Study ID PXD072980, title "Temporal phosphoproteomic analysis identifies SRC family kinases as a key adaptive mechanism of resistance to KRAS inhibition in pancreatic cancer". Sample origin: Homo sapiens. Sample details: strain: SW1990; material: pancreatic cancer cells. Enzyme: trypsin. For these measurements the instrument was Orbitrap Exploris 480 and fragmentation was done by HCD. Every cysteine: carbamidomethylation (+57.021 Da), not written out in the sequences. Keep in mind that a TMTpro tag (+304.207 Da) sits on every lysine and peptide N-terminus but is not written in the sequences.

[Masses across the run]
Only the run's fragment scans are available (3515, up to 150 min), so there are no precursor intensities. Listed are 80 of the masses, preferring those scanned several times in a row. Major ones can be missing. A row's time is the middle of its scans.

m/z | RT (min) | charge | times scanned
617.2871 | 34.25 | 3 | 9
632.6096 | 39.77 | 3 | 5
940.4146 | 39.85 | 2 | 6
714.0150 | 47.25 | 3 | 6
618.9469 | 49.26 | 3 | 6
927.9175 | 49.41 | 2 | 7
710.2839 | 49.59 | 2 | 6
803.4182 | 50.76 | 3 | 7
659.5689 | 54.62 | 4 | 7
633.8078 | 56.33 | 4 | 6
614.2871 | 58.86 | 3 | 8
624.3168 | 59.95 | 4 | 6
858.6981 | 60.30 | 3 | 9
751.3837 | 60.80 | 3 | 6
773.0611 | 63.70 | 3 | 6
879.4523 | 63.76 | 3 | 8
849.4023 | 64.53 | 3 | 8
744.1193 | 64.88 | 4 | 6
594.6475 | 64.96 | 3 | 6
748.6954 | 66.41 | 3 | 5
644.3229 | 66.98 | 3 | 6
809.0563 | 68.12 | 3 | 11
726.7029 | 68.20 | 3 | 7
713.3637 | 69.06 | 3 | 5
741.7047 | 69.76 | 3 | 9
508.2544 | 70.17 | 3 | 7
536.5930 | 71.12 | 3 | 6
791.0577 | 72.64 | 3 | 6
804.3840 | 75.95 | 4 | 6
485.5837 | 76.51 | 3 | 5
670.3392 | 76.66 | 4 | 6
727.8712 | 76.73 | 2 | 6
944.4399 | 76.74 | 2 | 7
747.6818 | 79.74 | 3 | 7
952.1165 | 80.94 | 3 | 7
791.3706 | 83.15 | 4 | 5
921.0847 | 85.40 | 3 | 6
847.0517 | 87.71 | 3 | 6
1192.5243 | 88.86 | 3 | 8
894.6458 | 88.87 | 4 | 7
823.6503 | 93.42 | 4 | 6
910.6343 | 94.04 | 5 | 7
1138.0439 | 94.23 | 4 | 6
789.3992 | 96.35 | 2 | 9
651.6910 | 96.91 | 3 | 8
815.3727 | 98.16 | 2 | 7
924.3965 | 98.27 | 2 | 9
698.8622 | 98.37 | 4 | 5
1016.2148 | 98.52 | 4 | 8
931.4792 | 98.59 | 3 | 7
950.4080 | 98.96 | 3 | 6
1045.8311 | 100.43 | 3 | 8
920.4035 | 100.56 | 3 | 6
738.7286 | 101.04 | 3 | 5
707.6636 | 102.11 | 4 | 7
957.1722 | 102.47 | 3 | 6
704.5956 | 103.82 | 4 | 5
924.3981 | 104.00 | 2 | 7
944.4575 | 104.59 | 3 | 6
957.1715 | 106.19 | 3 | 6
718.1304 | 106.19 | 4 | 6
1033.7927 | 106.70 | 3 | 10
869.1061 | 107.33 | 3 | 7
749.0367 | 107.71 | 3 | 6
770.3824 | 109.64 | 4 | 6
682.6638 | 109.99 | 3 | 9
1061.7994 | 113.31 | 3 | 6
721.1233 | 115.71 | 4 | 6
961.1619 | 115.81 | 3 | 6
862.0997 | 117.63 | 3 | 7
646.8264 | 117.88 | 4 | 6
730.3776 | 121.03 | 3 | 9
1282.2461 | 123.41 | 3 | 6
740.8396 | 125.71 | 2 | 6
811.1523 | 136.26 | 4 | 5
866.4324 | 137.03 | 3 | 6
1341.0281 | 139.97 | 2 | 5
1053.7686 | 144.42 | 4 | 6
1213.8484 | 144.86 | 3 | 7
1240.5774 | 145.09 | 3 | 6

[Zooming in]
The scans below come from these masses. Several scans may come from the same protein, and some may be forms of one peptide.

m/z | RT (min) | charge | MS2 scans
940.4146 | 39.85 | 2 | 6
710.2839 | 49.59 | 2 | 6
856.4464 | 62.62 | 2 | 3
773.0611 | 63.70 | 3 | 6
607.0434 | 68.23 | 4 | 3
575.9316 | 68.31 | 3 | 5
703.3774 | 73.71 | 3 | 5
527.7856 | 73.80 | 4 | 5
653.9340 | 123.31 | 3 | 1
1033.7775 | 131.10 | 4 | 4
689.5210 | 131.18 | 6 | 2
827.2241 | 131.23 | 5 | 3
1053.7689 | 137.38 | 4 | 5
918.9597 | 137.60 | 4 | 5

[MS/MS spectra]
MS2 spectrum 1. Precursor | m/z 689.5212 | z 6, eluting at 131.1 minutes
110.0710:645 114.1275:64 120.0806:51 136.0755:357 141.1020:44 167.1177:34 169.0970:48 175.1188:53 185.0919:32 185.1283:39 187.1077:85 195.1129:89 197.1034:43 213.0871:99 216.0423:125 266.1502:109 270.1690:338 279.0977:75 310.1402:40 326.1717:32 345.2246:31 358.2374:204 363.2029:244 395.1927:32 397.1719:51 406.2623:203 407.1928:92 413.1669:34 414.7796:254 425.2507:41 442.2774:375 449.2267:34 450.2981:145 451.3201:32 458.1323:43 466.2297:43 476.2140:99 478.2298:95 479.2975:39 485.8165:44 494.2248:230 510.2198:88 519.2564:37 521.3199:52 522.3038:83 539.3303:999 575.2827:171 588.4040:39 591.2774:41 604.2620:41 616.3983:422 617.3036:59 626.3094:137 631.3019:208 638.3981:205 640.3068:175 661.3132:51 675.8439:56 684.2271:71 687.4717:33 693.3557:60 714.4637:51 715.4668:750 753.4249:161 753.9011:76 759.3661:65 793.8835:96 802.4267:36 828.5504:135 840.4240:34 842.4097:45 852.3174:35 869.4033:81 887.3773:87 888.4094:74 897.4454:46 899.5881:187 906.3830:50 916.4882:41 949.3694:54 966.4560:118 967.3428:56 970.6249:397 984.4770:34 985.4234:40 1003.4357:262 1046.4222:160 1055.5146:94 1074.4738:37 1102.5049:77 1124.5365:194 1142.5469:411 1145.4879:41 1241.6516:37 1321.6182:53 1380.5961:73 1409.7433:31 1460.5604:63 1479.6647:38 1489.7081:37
Marked peaks: 175.1188 (y(1)); 345.2246 (y(3)); 442.2774 (y(4)); 539.3303 (y(5)); 270.1690 (y(5)^2+); 638.3981 (y(6)); 753.4249 (y(7)); 1321.6182 (y(11)); 661.3132 (y(11)^2+); 1489.7081 (y(13)); 793.8835 (y(14)^2+); 842.4097 (y(15)^2+); 406.2623 (b(1)); 616.3983 (b(3)); 715.4668 (b(4)); 828.5504 (b(5)); 899.5881 (b(6)); 970.6249 (b(7)); 425.2507 (y(4)-17); 522.3038 (y(5)-17); 588.4040 (a(3)); 687.4717 (a(4)); 141.1020 (internal AP-28); 167.1177 (internal PP-28); 169.0970 (internal AP); 185.0919 (internal SP); 185.1283 (internal LA); 195.1129 (internal PP); 213.0871 (internal PD); 266.1502 (internal APP); 279.0977 (internal YD); 310.1402 (internal PPD); 326.1717 (internal PDL); 363.2029 (internal APPP); 395.1927 (internal PPAE); 397.1719 (internal PPDS); 407.1928 (internal PPPD); 413.1669 (internal PAED); 458.1323 (internal Y[+79.9663]DV); 478.2298 (internal PPAPD); 494.2248 (internal PPPDS); 510.2198 (internal PPAED); 575.2827 (internal PPPAPD); 591.2774 (internal PPPDSP); 684.2271 (internal PDLY[+79.9663]D); 136.0755 (immonium Y); 216.0423 (immonium Y(ph))
Putative IDs:
  TPLVLAAPPPDSPPAEDVYDVPPPAPDLY[+79.9663]DVPPGLR (confidence 75%)
  TPLVLAAPPPDSPPAEDVY[+79.9663]DVPPPAPDLYDVPPGLR (confidence 10%)
Localization is not certain.

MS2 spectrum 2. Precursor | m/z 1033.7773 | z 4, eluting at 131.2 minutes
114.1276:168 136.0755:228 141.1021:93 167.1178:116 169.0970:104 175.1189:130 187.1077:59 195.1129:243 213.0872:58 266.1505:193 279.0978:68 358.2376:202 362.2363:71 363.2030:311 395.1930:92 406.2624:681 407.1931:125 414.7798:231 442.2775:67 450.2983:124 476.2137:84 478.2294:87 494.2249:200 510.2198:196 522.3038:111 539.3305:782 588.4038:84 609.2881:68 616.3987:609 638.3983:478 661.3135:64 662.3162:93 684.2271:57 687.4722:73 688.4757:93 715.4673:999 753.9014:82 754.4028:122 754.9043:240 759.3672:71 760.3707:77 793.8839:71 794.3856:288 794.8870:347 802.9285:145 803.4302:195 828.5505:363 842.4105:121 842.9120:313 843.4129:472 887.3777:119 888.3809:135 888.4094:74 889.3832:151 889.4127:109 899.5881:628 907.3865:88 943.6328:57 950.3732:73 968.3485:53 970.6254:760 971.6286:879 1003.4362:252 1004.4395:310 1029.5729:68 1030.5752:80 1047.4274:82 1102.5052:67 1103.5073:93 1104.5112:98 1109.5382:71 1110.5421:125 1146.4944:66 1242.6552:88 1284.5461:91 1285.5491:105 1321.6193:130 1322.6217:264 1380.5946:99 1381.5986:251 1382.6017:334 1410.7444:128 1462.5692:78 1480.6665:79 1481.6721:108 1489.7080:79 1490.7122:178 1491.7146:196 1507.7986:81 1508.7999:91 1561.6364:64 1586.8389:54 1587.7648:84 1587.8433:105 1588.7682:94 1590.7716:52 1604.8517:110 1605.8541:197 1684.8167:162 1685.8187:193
Marked peaks: 175.1189 (y(1)); 442.2775 (y(4)); 539.3305 (y(5)); 638.3983 (y(6)); 1109.5382 (y(9)); 1321.6193 (y(11)); 661.3135 (y(11)^2+); 1489.7080 (y(13)); 793.8839 (y(14)^2+); 842.4105 (y(15)^2+); 406.2624 (b(1)); 616.3987 (b(3)); 715.4673 (b(4)); 828.5505 (b(5)); 899.5881 (b(6)); 970.6254 (b(7)); 522.3038 (y(5)-17); 588.4038 (a(3)); 687.4722 (a(4)); 266.1505 (internal APP); 363.2030 (internal APPP); 395.1930 (internal PPAE); 407.1931 (internal PPPD); 478.2294 (internal PPAPD); 494.2249 (internal PPPDS); 510.2198 (internal PPAED); 609.2881 (internal PPAEDV); 684.2271 (internal PDLY[+79.9663]D); 136.0755 (immonium Y); 971.6286 (b(7) M+1)
Putative IDs:
  TPLVLAAPPPDSPPAEDVYDVPPPAPDLY[+79.9663]DVPPGLR (confidence 90%)

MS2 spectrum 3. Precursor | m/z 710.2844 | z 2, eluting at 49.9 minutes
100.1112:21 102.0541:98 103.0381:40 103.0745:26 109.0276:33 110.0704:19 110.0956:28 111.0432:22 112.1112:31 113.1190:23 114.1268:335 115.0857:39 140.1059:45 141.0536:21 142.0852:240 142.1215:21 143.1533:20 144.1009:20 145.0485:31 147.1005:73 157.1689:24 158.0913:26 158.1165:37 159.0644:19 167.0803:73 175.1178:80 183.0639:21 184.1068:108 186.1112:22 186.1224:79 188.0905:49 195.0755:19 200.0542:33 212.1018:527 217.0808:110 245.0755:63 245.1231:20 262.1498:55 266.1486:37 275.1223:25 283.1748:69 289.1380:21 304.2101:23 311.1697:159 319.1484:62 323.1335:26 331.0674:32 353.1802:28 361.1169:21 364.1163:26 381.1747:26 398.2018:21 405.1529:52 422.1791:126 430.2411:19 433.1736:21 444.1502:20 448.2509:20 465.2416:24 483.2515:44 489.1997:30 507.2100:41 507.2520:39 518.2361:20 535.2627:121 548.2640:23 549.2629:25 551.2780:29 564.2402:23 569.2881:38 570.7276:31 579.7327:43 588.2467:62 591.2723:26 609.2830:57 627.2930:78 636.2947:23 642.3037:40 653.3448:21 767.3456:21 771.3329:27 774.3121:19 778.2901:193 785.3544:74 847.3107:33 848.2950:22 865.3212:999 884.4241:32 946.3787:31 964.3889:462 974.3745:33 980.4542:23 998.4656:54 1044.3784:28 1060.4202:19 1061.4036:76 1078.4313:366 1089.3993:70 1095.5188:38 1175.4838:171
Marked peaks: 175.1178 (y(1)); 535.2627 (b(2)); 778.2901 (b(3)); 865.3212 (b(4)); 158.0913 (y(1)-17); 847.3107 (b(4)-18)
Putative IDs:
  DDY[+79.9663]ST[+79.9663]AQR (confidence 45%)
  DDY[+79.9663]S[+79.9663]TAQR (confidence 20%)
Localization is not certain.

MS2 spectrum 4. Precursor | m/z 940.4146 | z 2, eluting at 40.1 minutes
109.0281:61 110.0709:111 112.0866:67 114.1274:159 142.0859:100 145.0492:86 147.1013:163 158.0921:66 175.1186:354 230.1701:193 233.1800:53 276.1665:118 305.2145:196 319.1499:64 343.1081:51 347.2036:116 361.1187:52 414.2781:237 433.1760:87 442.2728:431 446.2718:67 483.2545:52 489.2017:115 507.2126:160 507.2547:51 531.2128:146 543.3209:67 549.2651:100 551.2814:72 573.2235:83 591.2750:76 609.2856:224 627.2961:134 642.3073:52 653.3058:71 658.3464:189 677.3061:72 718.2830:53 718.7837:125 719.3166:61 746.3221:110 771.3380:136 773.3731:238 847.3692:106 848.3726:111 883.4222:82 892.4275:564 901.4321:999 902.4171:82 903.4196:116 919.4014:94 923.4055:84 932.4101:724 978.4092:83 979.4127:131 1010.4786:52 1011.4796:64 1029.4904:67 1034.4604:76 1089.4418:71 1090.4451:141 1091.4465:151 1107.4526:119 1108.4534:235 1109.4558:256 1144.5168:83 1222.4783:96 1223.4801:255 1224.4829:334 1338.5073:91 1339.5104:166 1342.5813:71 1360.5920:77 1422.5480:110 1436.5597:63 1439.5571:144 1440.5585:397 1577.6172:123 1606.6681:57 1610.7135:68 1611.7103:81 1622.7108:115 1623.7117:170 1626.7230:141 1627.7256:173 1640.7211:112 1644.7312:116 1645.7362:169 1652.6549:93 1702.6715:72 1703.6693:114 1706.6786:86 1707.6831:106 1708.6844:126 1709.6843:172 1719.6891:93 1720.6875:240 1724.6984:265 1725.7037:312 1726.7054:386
Marked peaks: 175.1186 (y(1)); 276.1665 (y(2)); 347.2036 (y(3)); 446.2718 (y(4)); 746.3221 (y(6)); 847.3692 (y(7)); 978.4092 (y(8)); 1107.4526 (y(9)); 1222.4783 (y(10)); 442.2728 (b(1)); 543.3209 (b(2)); 658.3464 (b(3)); 773.3731 (b(4)); 902.4171 (b(5)); 158.0921 (y(1)-17); 1089.4418 (y(9)-18); 414.2781 (a(1)); 110.0709 (immonium H); 112.0866 (immonium R-17); 305.2145 (intact tag); 848.3726 (y(7) M+1)
Putative IDs:
  HTDDEMTGY[+79.9663]VATR (confidence 99%)

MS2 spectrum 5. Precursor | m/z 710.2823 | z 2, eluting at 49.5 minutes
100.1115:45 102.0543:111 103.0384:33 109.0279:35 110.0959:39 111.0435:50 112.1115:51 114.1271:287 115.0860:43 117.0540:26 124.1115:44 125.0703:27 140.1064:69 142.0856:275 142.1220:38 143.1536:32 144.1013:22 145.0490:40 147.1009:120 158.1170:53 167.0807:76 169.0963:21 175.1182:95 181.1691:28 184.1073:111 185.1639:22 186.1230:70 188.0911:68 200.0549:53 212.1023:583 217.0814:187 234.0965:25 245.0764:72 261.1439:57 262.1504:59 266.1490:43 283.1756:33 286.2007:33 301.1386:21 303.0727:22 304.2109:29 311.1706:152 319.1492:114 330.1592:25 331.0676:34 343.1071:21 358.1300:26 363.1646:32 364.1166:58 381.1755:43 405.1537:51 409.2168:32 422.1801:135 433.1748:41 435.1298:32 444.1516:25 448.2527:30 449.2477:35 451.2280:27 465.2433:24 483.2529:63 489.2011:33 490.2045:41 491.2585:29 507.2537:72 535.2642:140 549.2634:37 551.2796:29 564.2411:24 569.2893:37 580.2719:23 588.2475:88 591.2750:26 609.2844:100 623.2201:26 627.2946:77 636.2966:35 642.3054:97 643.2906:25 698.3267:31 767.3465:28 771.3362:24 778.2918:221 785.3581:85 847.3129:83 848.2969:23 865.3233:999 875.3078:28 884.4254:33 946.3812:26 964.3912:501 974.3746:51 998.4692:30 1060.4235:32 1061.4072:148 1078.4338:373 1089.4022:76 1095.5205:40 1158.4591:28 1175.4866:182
Marked peaks: 175.1182 (y(1)); 535.2642 (b(2)); 778.2918 (b(3)); 865.3233 (b(4)); 847.3129 (b(4)-18)
Putative IDs:
  DDY[+79.9663]ST[+79.9663]AQR (confidence 45%)
  DDY[+79.9663]S[+79.9663]TAQR (confidence 25%)
Localization is not certain.

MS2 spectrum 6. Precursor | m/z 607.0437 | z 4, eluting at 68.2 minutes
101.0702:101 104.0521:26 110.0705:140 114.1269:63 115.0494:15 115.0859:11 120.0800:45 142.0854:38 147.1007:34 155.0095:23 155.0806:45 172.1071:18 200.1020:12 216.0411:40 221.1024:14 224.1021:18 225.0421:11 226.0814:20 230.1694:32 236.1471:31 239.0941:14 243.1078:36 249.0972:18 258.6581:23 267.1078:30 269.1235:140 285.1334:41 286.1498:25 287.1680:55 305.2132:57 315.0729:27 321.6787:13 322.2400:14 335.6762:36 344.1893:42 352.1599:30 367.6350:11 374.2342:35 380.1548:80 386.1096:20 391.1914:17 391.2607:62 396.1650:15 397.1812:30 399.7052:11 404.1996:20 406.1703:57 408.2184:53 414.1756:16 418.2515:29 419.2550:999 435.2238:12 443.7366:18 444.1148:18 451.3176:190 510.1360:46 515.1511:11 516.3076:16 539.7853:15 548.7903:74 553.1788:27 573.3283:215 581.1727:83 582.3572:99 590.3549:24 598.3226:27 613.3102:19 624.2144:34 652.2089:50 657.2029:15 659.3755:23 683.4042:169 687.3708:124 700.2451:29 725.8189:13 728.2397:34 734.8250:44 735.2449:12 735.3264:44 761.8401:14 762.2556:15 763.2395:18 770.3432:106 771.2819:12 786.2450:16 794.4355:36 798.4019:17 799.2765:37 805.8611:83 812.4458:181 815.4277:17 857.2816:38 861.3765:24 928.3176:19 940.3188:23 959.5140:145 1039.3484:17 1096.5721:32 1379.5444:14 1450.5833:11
Marked peaks: 451.3176 (y(1)); 582.3572 (y(2)); 683.4042 (y(3)); 812.4458 (y(4)); 959.5140 (y(5)); 1096.5721 (y(6)); 548.7903 (y(6)^2+); 613.3102 (y(7)^2+); 734.8250 (y(8)^2+); 770.3432 (y(9)^2+); 805.8611 (y(10)^2+); 419.2550 (b(1)); 516.3076 (b(2)); 573.3283 (b(3)); 687.3708 (b(4)); 815.4277 (b(5)); 794.4355 (y(4)-18); 539.7853 (y(6)-18^2+); 725.8189 (y(8)-18^2+); 861.3765 (y(11)-17^2+); 798.4019 (b(5)-17); 391.2607 (a(1)); 659.3755 (a(4)); 155.0806 (internal PG); 172.1071 (internal QA-28); 200.1020 (internal QA); 243.1078 (internal NQ); 249.0972 (internal EH-18); 267.1078 (internal EH); 269.1235 (internal PGN); 285.1334 (internal HF); 315.0729 (internal AY[+79.9663]); 386.1096 (internal AAY[+79.9663]); 396.1650 (internal EHF-18); 397.1812 (internal PGNQ); 414.1756 (internal EHF); 444.1148 (internal AY[+79.9663]E); 510.1360 (internal Y[+79.9663]EH); 515.1511 (internal AAY[+79.9663]E); 581.1727 (internal AY[+79.9663]EH); 657.2029 (internal Y[+79.9663]EHF); 101.0702 (immonium Q); 104.0521 (immonium M); 110.0705 (immonium H); 120.0800 (immonium F); 216.0411 (immonium Y(ph)); 305.2132 (intact tag); 735.3264 (y(8)^2+ M+1)
Putative IDs:
  NPGNQAAY[+79.9663]EHFETMK (confidence 99%)

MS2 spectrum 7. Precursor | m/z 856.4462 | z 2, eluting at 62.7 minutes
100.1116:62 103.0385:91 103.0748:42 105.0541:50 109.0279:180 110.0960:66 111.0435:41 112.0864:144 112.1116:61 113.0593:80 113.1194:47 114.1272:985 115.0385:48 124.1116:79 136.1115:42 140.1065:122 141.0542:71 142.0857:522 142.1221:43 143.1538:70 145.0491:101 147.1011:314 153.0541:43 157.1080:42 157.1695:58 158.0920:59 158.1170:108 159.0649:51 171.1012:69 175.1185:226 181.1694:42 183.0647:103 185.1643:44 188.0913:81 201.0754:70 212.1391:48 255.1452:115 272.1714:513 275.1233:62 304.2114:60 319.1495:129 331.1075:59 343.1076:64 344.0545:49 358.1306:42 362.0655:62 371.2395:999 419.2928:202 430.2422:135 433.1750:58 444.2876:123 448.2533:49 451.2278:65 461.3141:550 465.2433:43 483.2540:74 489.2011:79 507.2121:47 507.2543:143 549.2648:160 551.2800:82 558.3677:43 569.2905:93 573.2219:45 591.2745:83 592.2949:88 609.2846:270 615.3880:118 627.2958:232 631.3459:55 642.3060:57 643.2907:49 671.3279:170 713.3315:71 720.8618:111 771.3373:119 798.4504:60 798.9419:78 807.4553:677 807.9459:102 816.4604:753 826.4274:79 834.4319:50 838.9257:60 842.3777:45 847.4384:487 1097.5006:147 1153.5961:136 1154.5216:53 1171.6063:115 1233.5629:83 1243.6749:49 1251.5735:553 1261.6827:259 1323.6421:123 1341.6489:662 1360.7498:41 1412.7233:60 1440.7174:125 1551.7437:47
Marked peaks: 175.1185 (y(1)); 272.1714 (y(2)); 371.2395 (y(3)); 842.3777 (y(6)); 1097.5006 (y(9)); 1154.5216 (y(10)); 1251.5735 (y(11)); 461.3141 (b(1)); 558.3677 (b(2)); 615.3880 (b(3)); 1341.6489 (b(9)); 671.3279 (b(9)^2+); 1440.7174 (b(10)); 720.8618 (b(10)^2+); 157.1080 (y(1)-18); 158.0920 (y(1)-17); 255.1452 (y(2)-17); 1233.5629 (y(11)-18); 1323.6421 (b(9)-18); 1412.7233 (a(10)); 807.4553 (precursor-98^2+); 847.4384 (precursor-18^2+); 112.0864 (immonium R-17)
Putative IDs:
  RPGPGTLY[+79.9663]DVPR (confidence 95%)

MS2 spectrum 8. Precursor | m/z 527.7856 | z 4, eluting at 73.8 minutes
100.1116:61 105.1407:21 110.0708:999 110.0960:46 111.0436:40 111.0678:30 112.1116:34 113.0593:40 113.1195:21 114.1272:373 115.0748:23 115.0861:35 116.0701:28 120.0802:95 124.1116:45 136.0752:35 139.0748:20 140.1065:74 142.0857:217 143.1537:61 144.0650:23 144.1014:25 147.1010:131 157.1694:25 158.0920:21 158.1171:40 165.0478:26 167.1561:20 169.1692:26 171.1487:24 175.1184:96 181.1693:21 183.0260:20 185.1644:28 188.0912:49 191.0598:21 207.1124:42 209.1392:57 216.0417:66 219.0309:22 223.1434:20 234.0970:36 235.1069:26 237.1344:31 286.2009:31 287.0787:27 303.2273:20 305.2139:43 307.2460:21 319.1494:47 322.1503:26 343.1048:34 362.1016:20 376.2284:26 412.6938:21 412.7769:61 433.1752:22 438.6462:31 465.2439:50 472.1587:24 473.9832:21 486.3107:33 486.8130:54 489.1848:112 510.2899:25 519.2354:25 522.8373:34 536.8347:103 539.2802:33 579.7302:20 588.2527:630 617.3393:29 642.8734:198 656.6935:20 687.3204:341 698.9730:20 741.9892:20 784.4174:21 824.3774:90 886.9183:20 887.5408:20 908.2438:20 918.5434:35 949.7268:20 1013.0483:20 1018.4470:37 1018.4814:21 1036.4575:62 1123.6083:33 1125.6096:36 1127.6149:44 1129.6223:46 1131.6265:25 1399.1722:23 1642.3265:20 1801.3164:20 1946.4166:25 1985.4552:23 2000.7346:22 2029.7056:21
Marked peaks: 175.1184 (y(1)); 489.1848 (y(3)); 588.2527 (y(4)); 687.3204 (y(5)); 824.3774 (y(6)); 412.6938 (y(6)^2+); 1036.4575 (y(8)); 412.7769 (b(2)^2+); 486.3107 (b(3)^2+); 536.8347 (b(4)^2+); 642.8734 (b(6)^2+); 158.0920 (y(1)-17); 472.1587 (y(3)-17); 1018.4470 (y(8)-18); 207.1124 (internal SF-28); 209.1392 (internal HV-28); 235.1069 (internal SF); 237.1344 (internal HV); 343.1048 (internal VY[+79.9663]); 110.0708 (immonium H); 120.0802 (immonium F); 136.0752 (immonium Y); 216.0417 (immonium Y(ph)); 305.2139 (intact tag)
Putative IDs:
  KSFTPDHVVY[+79.9663]AR (confidence 99%)

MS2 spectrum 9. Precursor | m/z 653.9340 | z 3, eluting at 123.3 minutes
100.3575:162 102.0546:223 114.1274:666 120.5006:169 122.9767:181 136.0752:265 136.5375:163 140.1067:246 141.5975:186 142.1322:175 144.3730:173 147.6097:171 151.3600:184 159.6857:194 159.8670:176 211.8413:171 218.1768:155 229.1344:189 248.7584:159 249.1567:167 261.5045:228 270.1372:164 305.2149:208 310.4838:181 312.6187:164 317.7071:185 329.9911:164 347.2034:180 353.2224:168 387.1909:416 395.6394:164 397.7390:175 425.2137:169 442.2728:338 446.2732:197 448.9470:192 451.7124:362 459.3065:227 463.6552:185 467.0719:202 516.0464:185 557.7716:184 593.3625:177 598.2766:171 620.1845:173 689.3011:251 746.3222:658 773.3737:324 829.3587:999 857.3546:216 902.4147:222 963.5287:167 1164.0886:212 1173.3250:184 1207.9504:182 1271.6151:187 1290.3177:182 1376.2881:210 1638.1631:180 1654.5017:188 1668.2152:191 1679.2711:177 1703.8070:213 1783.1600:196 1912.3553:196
Relative to scan 4, the neutral mass is about 79.97 Da heavier. Recurring here: that scan's b(1), b(4), b(5), y(3), y(4) and y(6).
Marked peaks: 347.2034 (y(3)); 446.2732 (y(4)); 689.3011 (y(5)); 746.3222 (y(6)); 442.2728 (b(1)); 773.3737 (b(4)); 387.1909 (b(4)^2+); 902.4147 (b(5)); 451.7124 (b(5)^2+); 829.3587 (y(7)-98); 102.0546 (immonium E); 136.0752 (immonium Y); 305.2149 (intact tag)
Putative IDs:
  HTDDEMT[+79.9663]GY[+79.9663]VATR (confidence 99%)

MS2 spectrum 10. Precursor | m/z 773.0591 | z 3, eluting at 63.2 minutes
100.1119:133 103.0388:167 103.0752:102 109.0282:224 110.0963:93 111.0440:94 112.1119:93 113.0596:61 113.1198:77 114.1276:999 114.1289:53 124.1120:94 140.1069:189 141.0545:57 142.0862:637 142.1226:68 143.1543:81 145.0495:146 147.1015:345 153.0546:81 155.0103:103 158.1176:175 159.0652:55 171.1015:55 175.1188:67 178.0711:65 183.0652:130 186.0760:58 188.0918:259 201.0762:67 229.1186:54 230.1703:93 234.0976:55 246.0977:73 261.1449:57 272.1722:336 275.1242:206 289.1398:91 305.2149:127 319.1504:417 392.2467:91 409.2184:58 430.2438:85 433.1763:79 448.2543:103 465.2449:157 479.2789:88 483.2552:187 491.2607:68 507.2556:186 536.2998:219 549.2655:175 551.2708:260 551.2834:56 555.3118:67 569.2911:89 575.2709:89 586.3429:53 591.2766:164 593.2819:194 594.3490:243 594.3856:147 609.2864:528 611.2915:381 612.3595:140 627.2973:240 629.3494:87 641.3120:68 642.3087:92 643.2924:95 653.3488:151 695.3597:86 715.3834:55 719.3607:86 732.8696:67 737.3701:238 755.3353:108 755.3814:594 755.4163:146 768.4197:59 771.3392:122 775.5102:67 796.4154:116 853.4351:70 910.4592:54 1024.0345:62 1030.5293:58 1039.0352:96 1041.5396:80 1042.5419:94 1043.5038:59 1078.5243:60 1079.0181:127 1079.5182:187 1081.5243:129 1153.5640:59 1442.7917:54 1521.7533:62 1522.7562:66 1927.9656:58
Marked peaks: 175.1188 (y(1)); 272.1722 (y(2)); 775.5102 (y(4)); 732.8696 (y(10)^2+); 1521.7533 (y(11)); 392.2467 (b(1)); 479.2789 (b(2)); 536.2998 (b(3)); 796.4154 (b(5)); 853.4351 (b(6)); 910.4592 (b(7)); 768.4197 (a(5)); 305.2149 (intact tag); 1522.7562 (y(11) M+1)
Putative IDs:
  SSGPYGGGGQY[+79.9663]FAKPR (confidence 90%)

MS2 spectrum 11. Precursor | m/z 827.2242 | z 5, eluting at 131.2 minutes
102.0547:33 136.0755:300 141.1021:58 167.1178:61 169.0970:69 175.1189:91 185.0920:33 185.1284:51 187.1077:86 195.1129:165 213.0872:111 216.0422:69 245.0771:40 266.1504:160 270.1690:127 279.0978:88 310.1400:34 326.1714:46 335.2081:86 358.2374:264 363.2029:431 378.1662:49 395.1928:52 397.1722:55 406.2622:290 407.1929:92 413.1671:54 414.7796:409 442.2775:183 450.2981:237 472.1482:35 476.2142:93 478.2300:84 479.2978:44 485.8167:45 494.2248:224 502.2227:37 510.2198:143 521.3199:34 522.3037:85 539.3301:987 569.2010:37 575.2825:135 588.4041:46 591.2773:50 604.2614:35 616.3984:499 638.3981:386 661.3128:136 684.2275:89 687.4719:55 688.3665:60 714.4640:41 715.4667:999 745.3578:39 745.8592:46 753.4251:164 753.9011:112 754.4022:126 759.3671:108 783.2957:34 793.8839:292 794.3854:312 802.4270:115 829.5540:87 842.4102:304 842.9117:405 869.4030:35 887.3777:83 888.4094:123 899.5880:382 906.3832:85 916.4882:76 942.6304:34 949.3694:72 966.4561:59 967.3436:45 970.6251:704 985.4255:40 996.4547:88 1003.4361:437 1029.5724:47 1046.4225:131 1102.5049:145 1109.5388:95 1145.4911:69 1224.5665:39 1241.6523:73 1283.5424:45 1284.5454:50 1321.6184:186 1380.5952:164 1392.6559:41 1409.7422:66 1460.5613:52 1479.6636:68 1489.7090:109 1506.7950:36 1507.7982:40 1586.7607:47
Same neutral mass as scan 2, at another charge and at about the same time. The peaks in common include that scan's y(5), y(6), y(9), y(11), y(11)^2+, y(13), y(14)^2+ and y(15)^2+.
Marked peaks: 175.1189 (y(1)); 442.2775 (y(4)); 539.3301 (y(5)); 270.1690 (y(5)^2+); 638.3981 (y(6)); 753.4251 (y(7)); 996.4547 (y(8)); 1109.5388 (y(9)); 1224.5665 (y(10)); 1321.6184 (y(11)); 661.3128 (y(11)^2+); 1392.6559 (y(12)); 1489.7090 (y(13)); 745.3578 (y(13)^2+); 1586.7607 (y(14)); 793.8839 (y(14)^2+); 842.4102 (y(15)^2+); 406.2622 (b(1)); 616.3984 (b(3)); 715.4667 (b(4)); 899.5880 (b(6)); 970.6251 (b(7)); 522.3037 (y(5)-17); 588.4041 (a(3)); 687.4719 (a(4)); 942.6304 (a(7)); 141.1021 (internal AP-28); 167.1178 (internal PP-28); 169.0970 (internal AP); 185.0920 (internal SP); 185.1284 (internal LA); 195.1129 (internal PP); 213.0872 (internal PD); 245.0771 (internal ED); 266.1504 (internal APP); 279.0978 (internal YD); 310.1400 (internal PPD); 326.1714 (internal PDL); 363.2029 (internal APPP); 378.1662 (internal DVY); 395.1928 (internal PPAE); 397.1722 (internal PPDS); 407.1929 (internal PPPD); 413.1671 (internal PAED); 472.1482 (internal DLY[+79.9663]); 478.2300 (internal PPAPD); 494.2248 (internal PPPDS); 510.2198 (internal PPAED); 569.2010 (internal PDLY[+79.9663]); 575.2825 (internal PPPAPD); 591.2773 (internal PPPDSP); 684.2275 (internal PDLY[+79.9663]D); 783.2957 (internal PDLY[+79.9663]DV); 102.0547 (immonium E); 136.0755 (immonium Y); 216.0422 (immonium Y(ph)); 745.8592 (y(13)^2+ M+1); 794.3854 (y(14)^2+ M+1); 842.9117 (y(15)^2+ M+1)
Putative IDs:
  TPLVLAAPPPDSPPAEDVYDVPPPAPDLY[+79.9663]DVPPGLR (confidence 99%)

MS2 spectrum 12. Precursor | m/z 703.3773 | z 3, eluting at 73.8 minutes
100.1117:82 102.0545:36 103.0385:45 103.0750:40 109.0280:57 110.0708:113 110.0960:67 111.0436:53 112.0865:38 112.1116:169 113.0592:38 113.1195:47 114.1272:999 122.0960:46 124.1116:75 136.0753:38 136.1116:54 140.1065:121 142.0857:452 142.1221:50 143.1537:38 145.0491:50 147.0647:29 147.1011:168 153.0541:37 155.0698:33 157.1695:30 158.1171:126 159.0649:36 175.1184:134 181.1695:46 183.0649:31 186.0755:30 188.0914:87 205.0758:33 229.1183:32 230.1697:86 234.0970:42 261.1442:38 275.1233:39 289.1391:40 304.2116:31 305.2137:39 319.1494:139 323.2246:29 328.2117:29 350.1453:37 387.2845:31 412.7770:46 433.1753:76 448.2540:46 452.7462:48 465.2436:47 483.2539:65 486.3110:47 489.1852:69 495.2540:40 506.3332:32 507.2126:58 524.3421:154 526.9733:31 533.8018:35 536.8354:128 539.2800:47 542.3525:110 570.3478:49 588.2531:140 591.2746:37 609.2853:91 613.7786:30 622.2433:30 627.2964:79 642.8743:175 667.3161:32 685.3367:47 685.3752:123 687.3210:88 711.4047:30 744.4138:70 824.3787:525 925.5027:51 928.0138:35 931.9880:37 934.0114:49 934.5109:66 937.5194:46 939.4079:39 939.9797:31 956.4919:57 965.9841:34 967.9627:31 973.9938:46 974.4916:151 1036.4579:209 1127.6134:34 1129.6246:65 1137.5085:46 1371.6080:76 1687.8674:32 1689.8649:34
The same neutral mass as scan 8, at another charge and at about the same time. The peaks in common include scan 8's b(4)^2+, b(6)^2+, y(1), y(3), y(4), y(5), y(6) and y(8).
Marked peaks: 175.1184 (y(1)); 489.1852 (y(3)); 588.2531 (y(4)); 687.3210 (y(5)); 824.3787 (y(6)); 939.4079 (y(7)); 1036.4579 (y(8)); 1137.5085 (y(9)); 1371.6080 (y(11)); 412.7770 (b(2)^2+); 486.3110 (b(3)^2+); 536.8354 (b(4)^2+); 642.8743 (b(6)^2+); 711.4047 (b(7)^2+); 931.9880 (b(10)^2+); 350.1453 (internal PDH); 110.0708 (immonium H); 112.0865 (immonium R-17); 136.0753 (immonium Y); 305.2137 (intact tag)
Putative IDs:
  KSFTPDHVVY[+79.9663]AR (confidence 99%)

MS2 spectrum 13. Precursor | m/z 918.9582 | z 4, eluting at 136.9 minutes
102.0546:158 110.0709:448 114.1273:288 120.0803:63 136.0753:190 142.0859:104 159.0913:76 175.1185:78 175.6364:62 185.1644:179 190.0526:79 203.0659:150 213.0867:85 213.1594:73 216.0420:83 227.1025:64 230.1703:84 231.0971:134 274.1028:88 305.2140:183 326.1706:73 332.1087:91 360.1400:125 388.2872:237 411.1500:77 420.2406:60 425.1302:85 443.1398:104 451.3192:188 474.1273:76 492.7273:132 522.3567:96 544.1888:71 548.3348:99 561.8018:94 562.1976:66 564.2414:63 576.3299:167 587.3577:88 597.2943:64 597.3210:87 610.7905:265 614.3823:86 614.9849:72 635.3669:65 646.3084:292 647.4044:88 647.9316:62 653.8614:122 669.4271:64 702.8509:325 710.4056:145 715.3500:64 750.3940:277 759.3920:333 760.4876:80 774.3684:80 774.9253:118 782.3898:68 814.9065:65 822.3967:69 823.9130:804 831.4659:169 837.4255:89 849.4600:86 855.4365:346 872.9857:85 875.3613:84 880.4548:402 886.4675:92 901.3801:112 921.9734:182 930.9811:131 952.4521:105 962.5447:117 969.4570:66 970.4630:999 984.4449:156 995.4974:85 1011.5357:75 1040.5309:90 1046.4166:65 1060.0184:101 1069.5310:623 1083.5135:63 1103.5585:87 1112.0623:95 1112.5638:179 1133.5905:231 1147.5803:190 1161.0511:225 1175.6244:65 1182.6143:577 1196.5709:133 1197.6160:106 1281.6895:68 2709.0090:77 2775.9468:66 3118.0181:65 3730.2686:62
Marked peaks: 855.4365 (y(5)); 970.4630 (y(6)); 1069.5310 (y(7)); 1182.6143 (y(8)); 1281.6895 (y(9)); 984.4449 (b(6)); 492.7273 (b(6)^2+); 1083.5135 (b(7)); 610.7905 (b(8)^2+); 646.3084 (b(9)^2+); 702.8509 (b(10)^2+); 759.3920 (b(11)^2+); 823.9130 (b(12)^2+); 880.4548 (b(13)^2+); 930.9811 (b(14)^2+); 995.4974 (b(15)^2+); 1060.0184 (b(16)^2+); 1161.0511 (b(18)^2+); 774.3684 (b(18)^3+); 1196.5709 (b(19)^2+); 203.0659 (y(2)-18); 837.4255 (y(5)-18); 952.4521 (y(6)-18); 587.3577 (b(3)-18); 886.4675 (b(6)-98); 561.8018 (b(8)-98^2+); 597.3210 (b(9)-98^2+); 653.8614 (b(10)-98^2+); 710.4056 (b(11)-98^2+); 750.3940 (b(11)-18^2+); 774.9253 (b(12)-98^2+); 814.9065 (b(12)-18^2+); 831.4659 (b(13)-98^2+); 921.9734 (b(14)-18^2+); 1112.0623 (b(18)-98^2+); 1147.5803 (b(19)-98^2+); 185.1644 (internal VL-28); 213.0867 (internal PD); 213.1594 (internal VL); 231.0971 (internal TE); 274.1028 (internal SDA); 332.1087 (internal ESD); 360.1400 (internal TEE); 548.3348 (internal DK); 635.3669 (internal DKS); 647.4044 (internal VDK); 760.4876 (internal LVDK); 102.0546 (immonium E); 110.0709 (immonium H); 305.2140 (intact tag); 1112.5638 (b(18)-98^2+ M+1)
Putative IDs:
  RGSS[+79.9663]PDVHALLEITEESDAVLVDKSDSD (confidence 75%)
  RGS[+79.9663]SPDVHALLEITEESDAVLVDKSDSD (confidence 25%)
Localization is not certain.

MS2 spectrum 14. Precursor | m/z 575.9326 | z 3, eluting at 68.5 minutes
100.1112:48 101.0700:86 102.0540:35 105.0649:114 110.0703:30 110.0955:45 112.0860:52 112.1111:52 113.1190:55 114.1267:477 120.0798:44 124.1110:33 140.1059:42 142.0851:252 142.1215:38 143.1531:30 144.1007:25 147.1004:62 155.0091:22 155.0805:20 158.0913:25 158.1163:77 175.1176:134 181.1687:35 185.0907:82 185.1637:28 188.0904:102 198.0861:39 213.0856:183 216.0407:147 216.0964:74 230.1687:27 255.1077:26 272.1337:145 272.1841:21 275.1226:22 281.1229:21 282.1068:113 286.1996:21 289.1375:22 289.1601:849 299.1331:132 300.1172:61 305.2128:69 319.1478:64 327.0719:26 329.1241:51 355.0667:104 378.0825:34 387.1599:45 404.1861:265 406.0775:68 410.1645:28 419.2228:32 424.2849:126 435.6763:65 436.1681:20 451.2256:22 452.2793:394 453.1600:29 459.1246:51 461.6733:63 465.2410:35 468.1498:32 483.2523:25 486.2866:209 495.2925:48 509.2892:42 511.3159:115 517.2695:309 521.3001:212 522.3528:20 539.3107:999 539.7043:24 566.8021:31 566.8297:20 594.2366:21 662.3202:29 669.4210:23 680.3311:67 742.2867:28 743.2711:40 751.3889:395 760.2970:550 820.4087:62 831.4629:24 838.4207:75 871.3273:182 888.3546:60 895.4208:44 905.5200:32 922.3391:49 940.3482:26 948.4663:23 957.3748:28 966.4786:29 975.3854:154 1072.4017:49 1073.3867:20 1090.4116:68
Marked peaks: 175.1176 (y(1)); 289.1601 (y(2)); 404.1861 (y(3)); 517.2695 (y(4)); 760.2970 (y(5)); 888.3546 (y(6)); 975.3854 (y(7)); 1090.4116 (y(8)); 594.2366 (y(9)^2+); 452.2793 (b(1)); 539.3107 (b(2)); 751.3889 (b(4)); 838.4207 (b(5)); 966.4786 (b(6)); 158.0913 (y(1)-17); 272.1337 (y(2)-17); 387.1599 (y(3)-17); 742.2867 (y(5)-18); 743.2711 (y(5)-17); 871.3273 (y(6)-17); 435.6763 (y(6)-18^2+); 436.1681 (y(6)-17^2+); 957.3748 (y(7)-18); 1072.4017 (y(8)-18); 1073.3867 (y(8)-17); 521.3001 (b(2)-18); 820.4087 (b(5)-18); 948.4663 (b(6)-18); 424.2849 (a(1)); 511.3159 (a(2)); 185.0907 (internal SP); 198.0861 (internal SQ-18); 213.0856 (internal PD); 216.0964 (internal SQ); 282.1068 (internal SPD-18); 300.1172 (internal SPD); 459.1246 (internal SQY[+79.9663]); 101.0700 (immonium Q); 112.0860 (immonium R-17); 120.0798 (immonium F); 216.0407 (immonium Y(ph)); 305.2128 (intact tag)
Putative IDs:
  FSPDSQY[+79.9663]IDNR (confidence 99%)

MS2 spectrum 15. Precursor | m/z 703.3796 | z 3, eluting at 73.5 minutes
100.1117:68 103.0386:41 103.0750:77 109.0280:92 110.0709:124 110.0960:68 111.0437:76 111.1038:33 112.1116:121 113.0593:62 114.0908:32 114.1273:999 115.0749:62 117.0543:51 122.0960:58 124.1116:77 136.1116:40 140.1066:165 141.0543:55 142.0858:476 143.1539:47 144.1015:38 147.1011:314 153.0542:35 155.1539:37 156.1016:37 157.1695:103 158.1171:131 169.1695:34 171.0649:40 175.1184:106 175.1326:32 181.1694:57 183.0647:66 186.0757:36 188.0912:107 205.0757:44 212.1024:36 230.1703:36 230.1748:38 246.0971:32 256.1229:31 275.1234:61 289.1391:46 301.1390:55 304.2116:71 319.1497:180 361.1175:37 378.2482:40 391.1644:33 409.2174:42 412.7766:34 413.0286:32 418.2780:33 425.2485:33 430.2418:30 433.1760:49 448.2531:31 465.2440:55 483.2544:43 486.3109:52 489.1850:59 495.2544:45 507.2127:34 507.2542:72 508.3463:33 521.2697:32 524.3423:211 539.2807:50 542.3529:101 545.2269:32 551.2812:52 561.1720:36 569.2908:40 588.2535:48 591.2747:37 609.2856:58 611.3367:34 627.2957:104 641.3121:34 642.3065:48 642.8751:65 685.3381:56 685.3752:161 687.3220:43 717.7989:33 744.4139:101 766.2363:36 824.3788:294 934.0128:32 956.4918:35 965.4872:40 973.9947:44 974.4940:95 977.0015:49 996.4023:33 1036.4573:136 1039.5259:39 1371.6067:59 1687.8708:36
Same neutral mass as scan 8, in a different charge state and at about the same time. The peaks in common include that scan's b(3)^2+, b(6)^2+, y(1), y(3), y(4), y(5), y(6) and y(8).
Marked peaks: 175.1184 (y(1)); 489.1850 (y(3)); 588.2535 (y(4)); 687.3220 (y(5)); 824.3788 (y(6)); 1036.4573 (y(8)); 1371.6067 (y(11)); 412.7766 (b(2)^2+); 486.3109 (b(3)^2+); 642.8751 (b(6)^2+); 110.0709 (immonium H)
Putative IDs:
  KSFTPDHVVY[+79.9663]AR (confidence 90%)

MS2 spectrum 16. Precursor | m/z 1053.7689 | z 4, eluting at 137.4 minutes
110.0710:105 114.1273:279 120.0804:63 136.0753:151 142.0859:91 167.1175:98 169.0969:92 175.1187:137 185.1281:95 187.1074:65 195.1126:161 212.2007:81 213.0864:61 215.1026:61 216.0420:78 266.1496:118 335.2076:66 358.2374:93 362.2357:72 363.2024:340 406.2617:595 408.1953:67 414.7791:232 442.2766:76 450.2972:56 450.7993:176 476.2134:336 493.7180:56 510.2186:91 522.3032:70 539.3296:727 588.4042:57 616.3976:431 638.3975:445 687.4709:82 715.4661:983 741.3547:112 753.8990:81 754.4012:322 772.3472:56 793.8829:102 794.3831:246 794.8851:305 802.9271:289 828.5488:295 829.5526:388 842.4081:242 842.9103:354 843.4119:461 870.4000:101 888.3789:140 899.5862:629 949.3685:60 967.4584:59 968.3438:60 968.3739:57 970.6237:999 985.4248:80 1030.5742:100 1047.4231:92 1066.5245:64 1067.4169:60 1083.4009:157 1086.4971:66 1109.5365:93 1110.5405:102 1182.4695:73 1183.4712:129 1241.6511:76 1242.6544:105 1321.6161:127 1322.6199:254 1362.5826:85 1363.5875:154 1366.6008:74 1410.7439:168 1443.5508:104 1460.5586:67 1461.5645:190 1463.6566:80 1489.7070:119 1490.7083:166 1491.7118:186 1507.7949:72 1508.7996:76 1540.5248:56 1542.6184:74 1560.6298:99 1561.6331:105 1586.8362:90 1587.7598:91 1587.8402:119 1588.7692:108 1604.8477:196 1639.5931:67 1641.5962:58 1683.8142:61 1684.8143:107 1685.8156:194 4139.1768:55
Against scan 11, this peptide measures about 79.96 Da heavier. Shared peaks include that scan's y(4), y(5), y(6), y(9), y(11), y(13), y(14)^2+ and y(15)^2+.
Marked peaks: 175.1187 (y(1)); 442.2766 (y(4)); 539.3296 (y(5)); 638.3975 (y(6)); 1109.5365 (y(9)); 1321.6161 (y(11)); 1489.7070 (y(13)); 793.8829 (y(14)^2+); 1683.8142 (y(15)); 842.4081 (y(15)^2+); 406.2617 (b(1)); 616.3976 (b(3)); 715.4661 (b(4)); 828.5488 (b(5)); 899.5862 (b(6)); 970.6237 (b(7)); 522.3032 (y(5)-17); 1366.6008 (y(24)-17^2+); 588.4042 (a(3)); 687.4709 (a(4)); 266.1496 (internal APP); 363.2024 (internal APPP); 510.2186 (internal PPAED); 136.0753 (immonium Y); 216.0420 (immonium Y(ph)); 842.9103 (y(15)^2+ M+1); 843.4119 (y(15)^2+ M+2); 1110.5405 (y(9) M+1); 1490.7083 (y(13) M+1); 1491.7118 (y(13) M+2); 1684.8143 (y(15) M+1); 1685.8156 (y(15) M+2)
Putative IDs:
  TPLVLAAPPPDSPPAEDVY[+79.9663]DVPPPAPDLY[+79.9663]DVPPGLR (confidence 70%)
  TPLVLAAPPPDS[+79.9663]PPAEDVYDVPPPAPDLY[+79.9663]DVPPGLR (confidence 20%)
Localization is not certain.

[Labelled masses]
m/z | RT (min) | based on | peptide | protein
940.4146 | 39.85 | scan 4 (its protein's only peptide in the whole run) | HTDDEMTGY[+79.9663]VATR | MAPK14 (rests on one peptide)
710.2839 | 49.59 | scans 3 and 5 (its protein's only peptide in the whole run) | DDY[+79.9663]ST[+79.9663]AQR (only a guess) | PCID2, if the peptide is right (rests on one peptide)
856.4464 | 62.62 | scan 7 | RPGPGTLY[+79.9663]DVPR | BCAR1
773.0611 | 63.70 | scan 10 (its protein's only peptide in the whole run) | SSGPYGGGGQY[+79.9663]FAKPR | HNRNPA1 (rests on one peptide)
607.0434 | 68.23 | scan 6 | NPGNQAAY[+79.9663]EHFETMK | VCL
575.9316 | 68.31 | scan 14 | FSPDSQY[+79.9663]IDNR | PARD3
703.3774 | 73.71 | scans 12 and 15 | KSFTPDHVVY[+79.9663]AR | CAVIN1
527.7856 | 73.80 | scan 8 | KSFTPDHVVY[+79.9663]AR | CAVIN1
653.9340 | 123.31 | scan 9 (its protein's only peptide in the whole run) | HTDDEMT[+79.9663]GY[+79.9663]VATR | MAPK14 (rests on one peptide)
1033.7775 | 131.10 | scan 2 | TPLVLAAPPPDSPPAEDVYDVPPPAPDLY[+79.9663]DVPPGLR | BCAR1
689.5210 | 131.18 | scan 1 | TPLVLAAPPPDSPPAEDVYDVPPPAPDLY[+79.9663]DVPPGLR (site uncertain) | BCAR1
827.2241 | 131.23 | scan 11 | TPLVLAAPPPDSPPAEDVYDVPPPAPDLY[+79.9663]DVPPGLR | BCAR1
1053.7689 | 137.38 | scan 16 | TPLVLAAPPPDSPPAEDVY[+79.9663]DVPPPAPDLY[+79.9663]DVPPGLR (site uncertain) | BCAR1
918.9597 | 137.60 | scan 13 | RGSS[+79.9663]PDVHALLEITEESDAVLVDKSDSD (site uncertain) | CAVIN1

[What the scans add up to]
- Scans 1, 2, 7, 11 and 16: 2 peptides of Breast cancer anti-estrogen resistance protein 1 (BCAR1, P56945). These scans cover residues 344-391 of its 870 residues.
- Scans 8, 12, 13 and 15: 2 peptides of Caveolae-associated protein 1 (CAVIN1, Q6NZI2). These scans cover residues 299-310 and 363-390 of its 390 residues.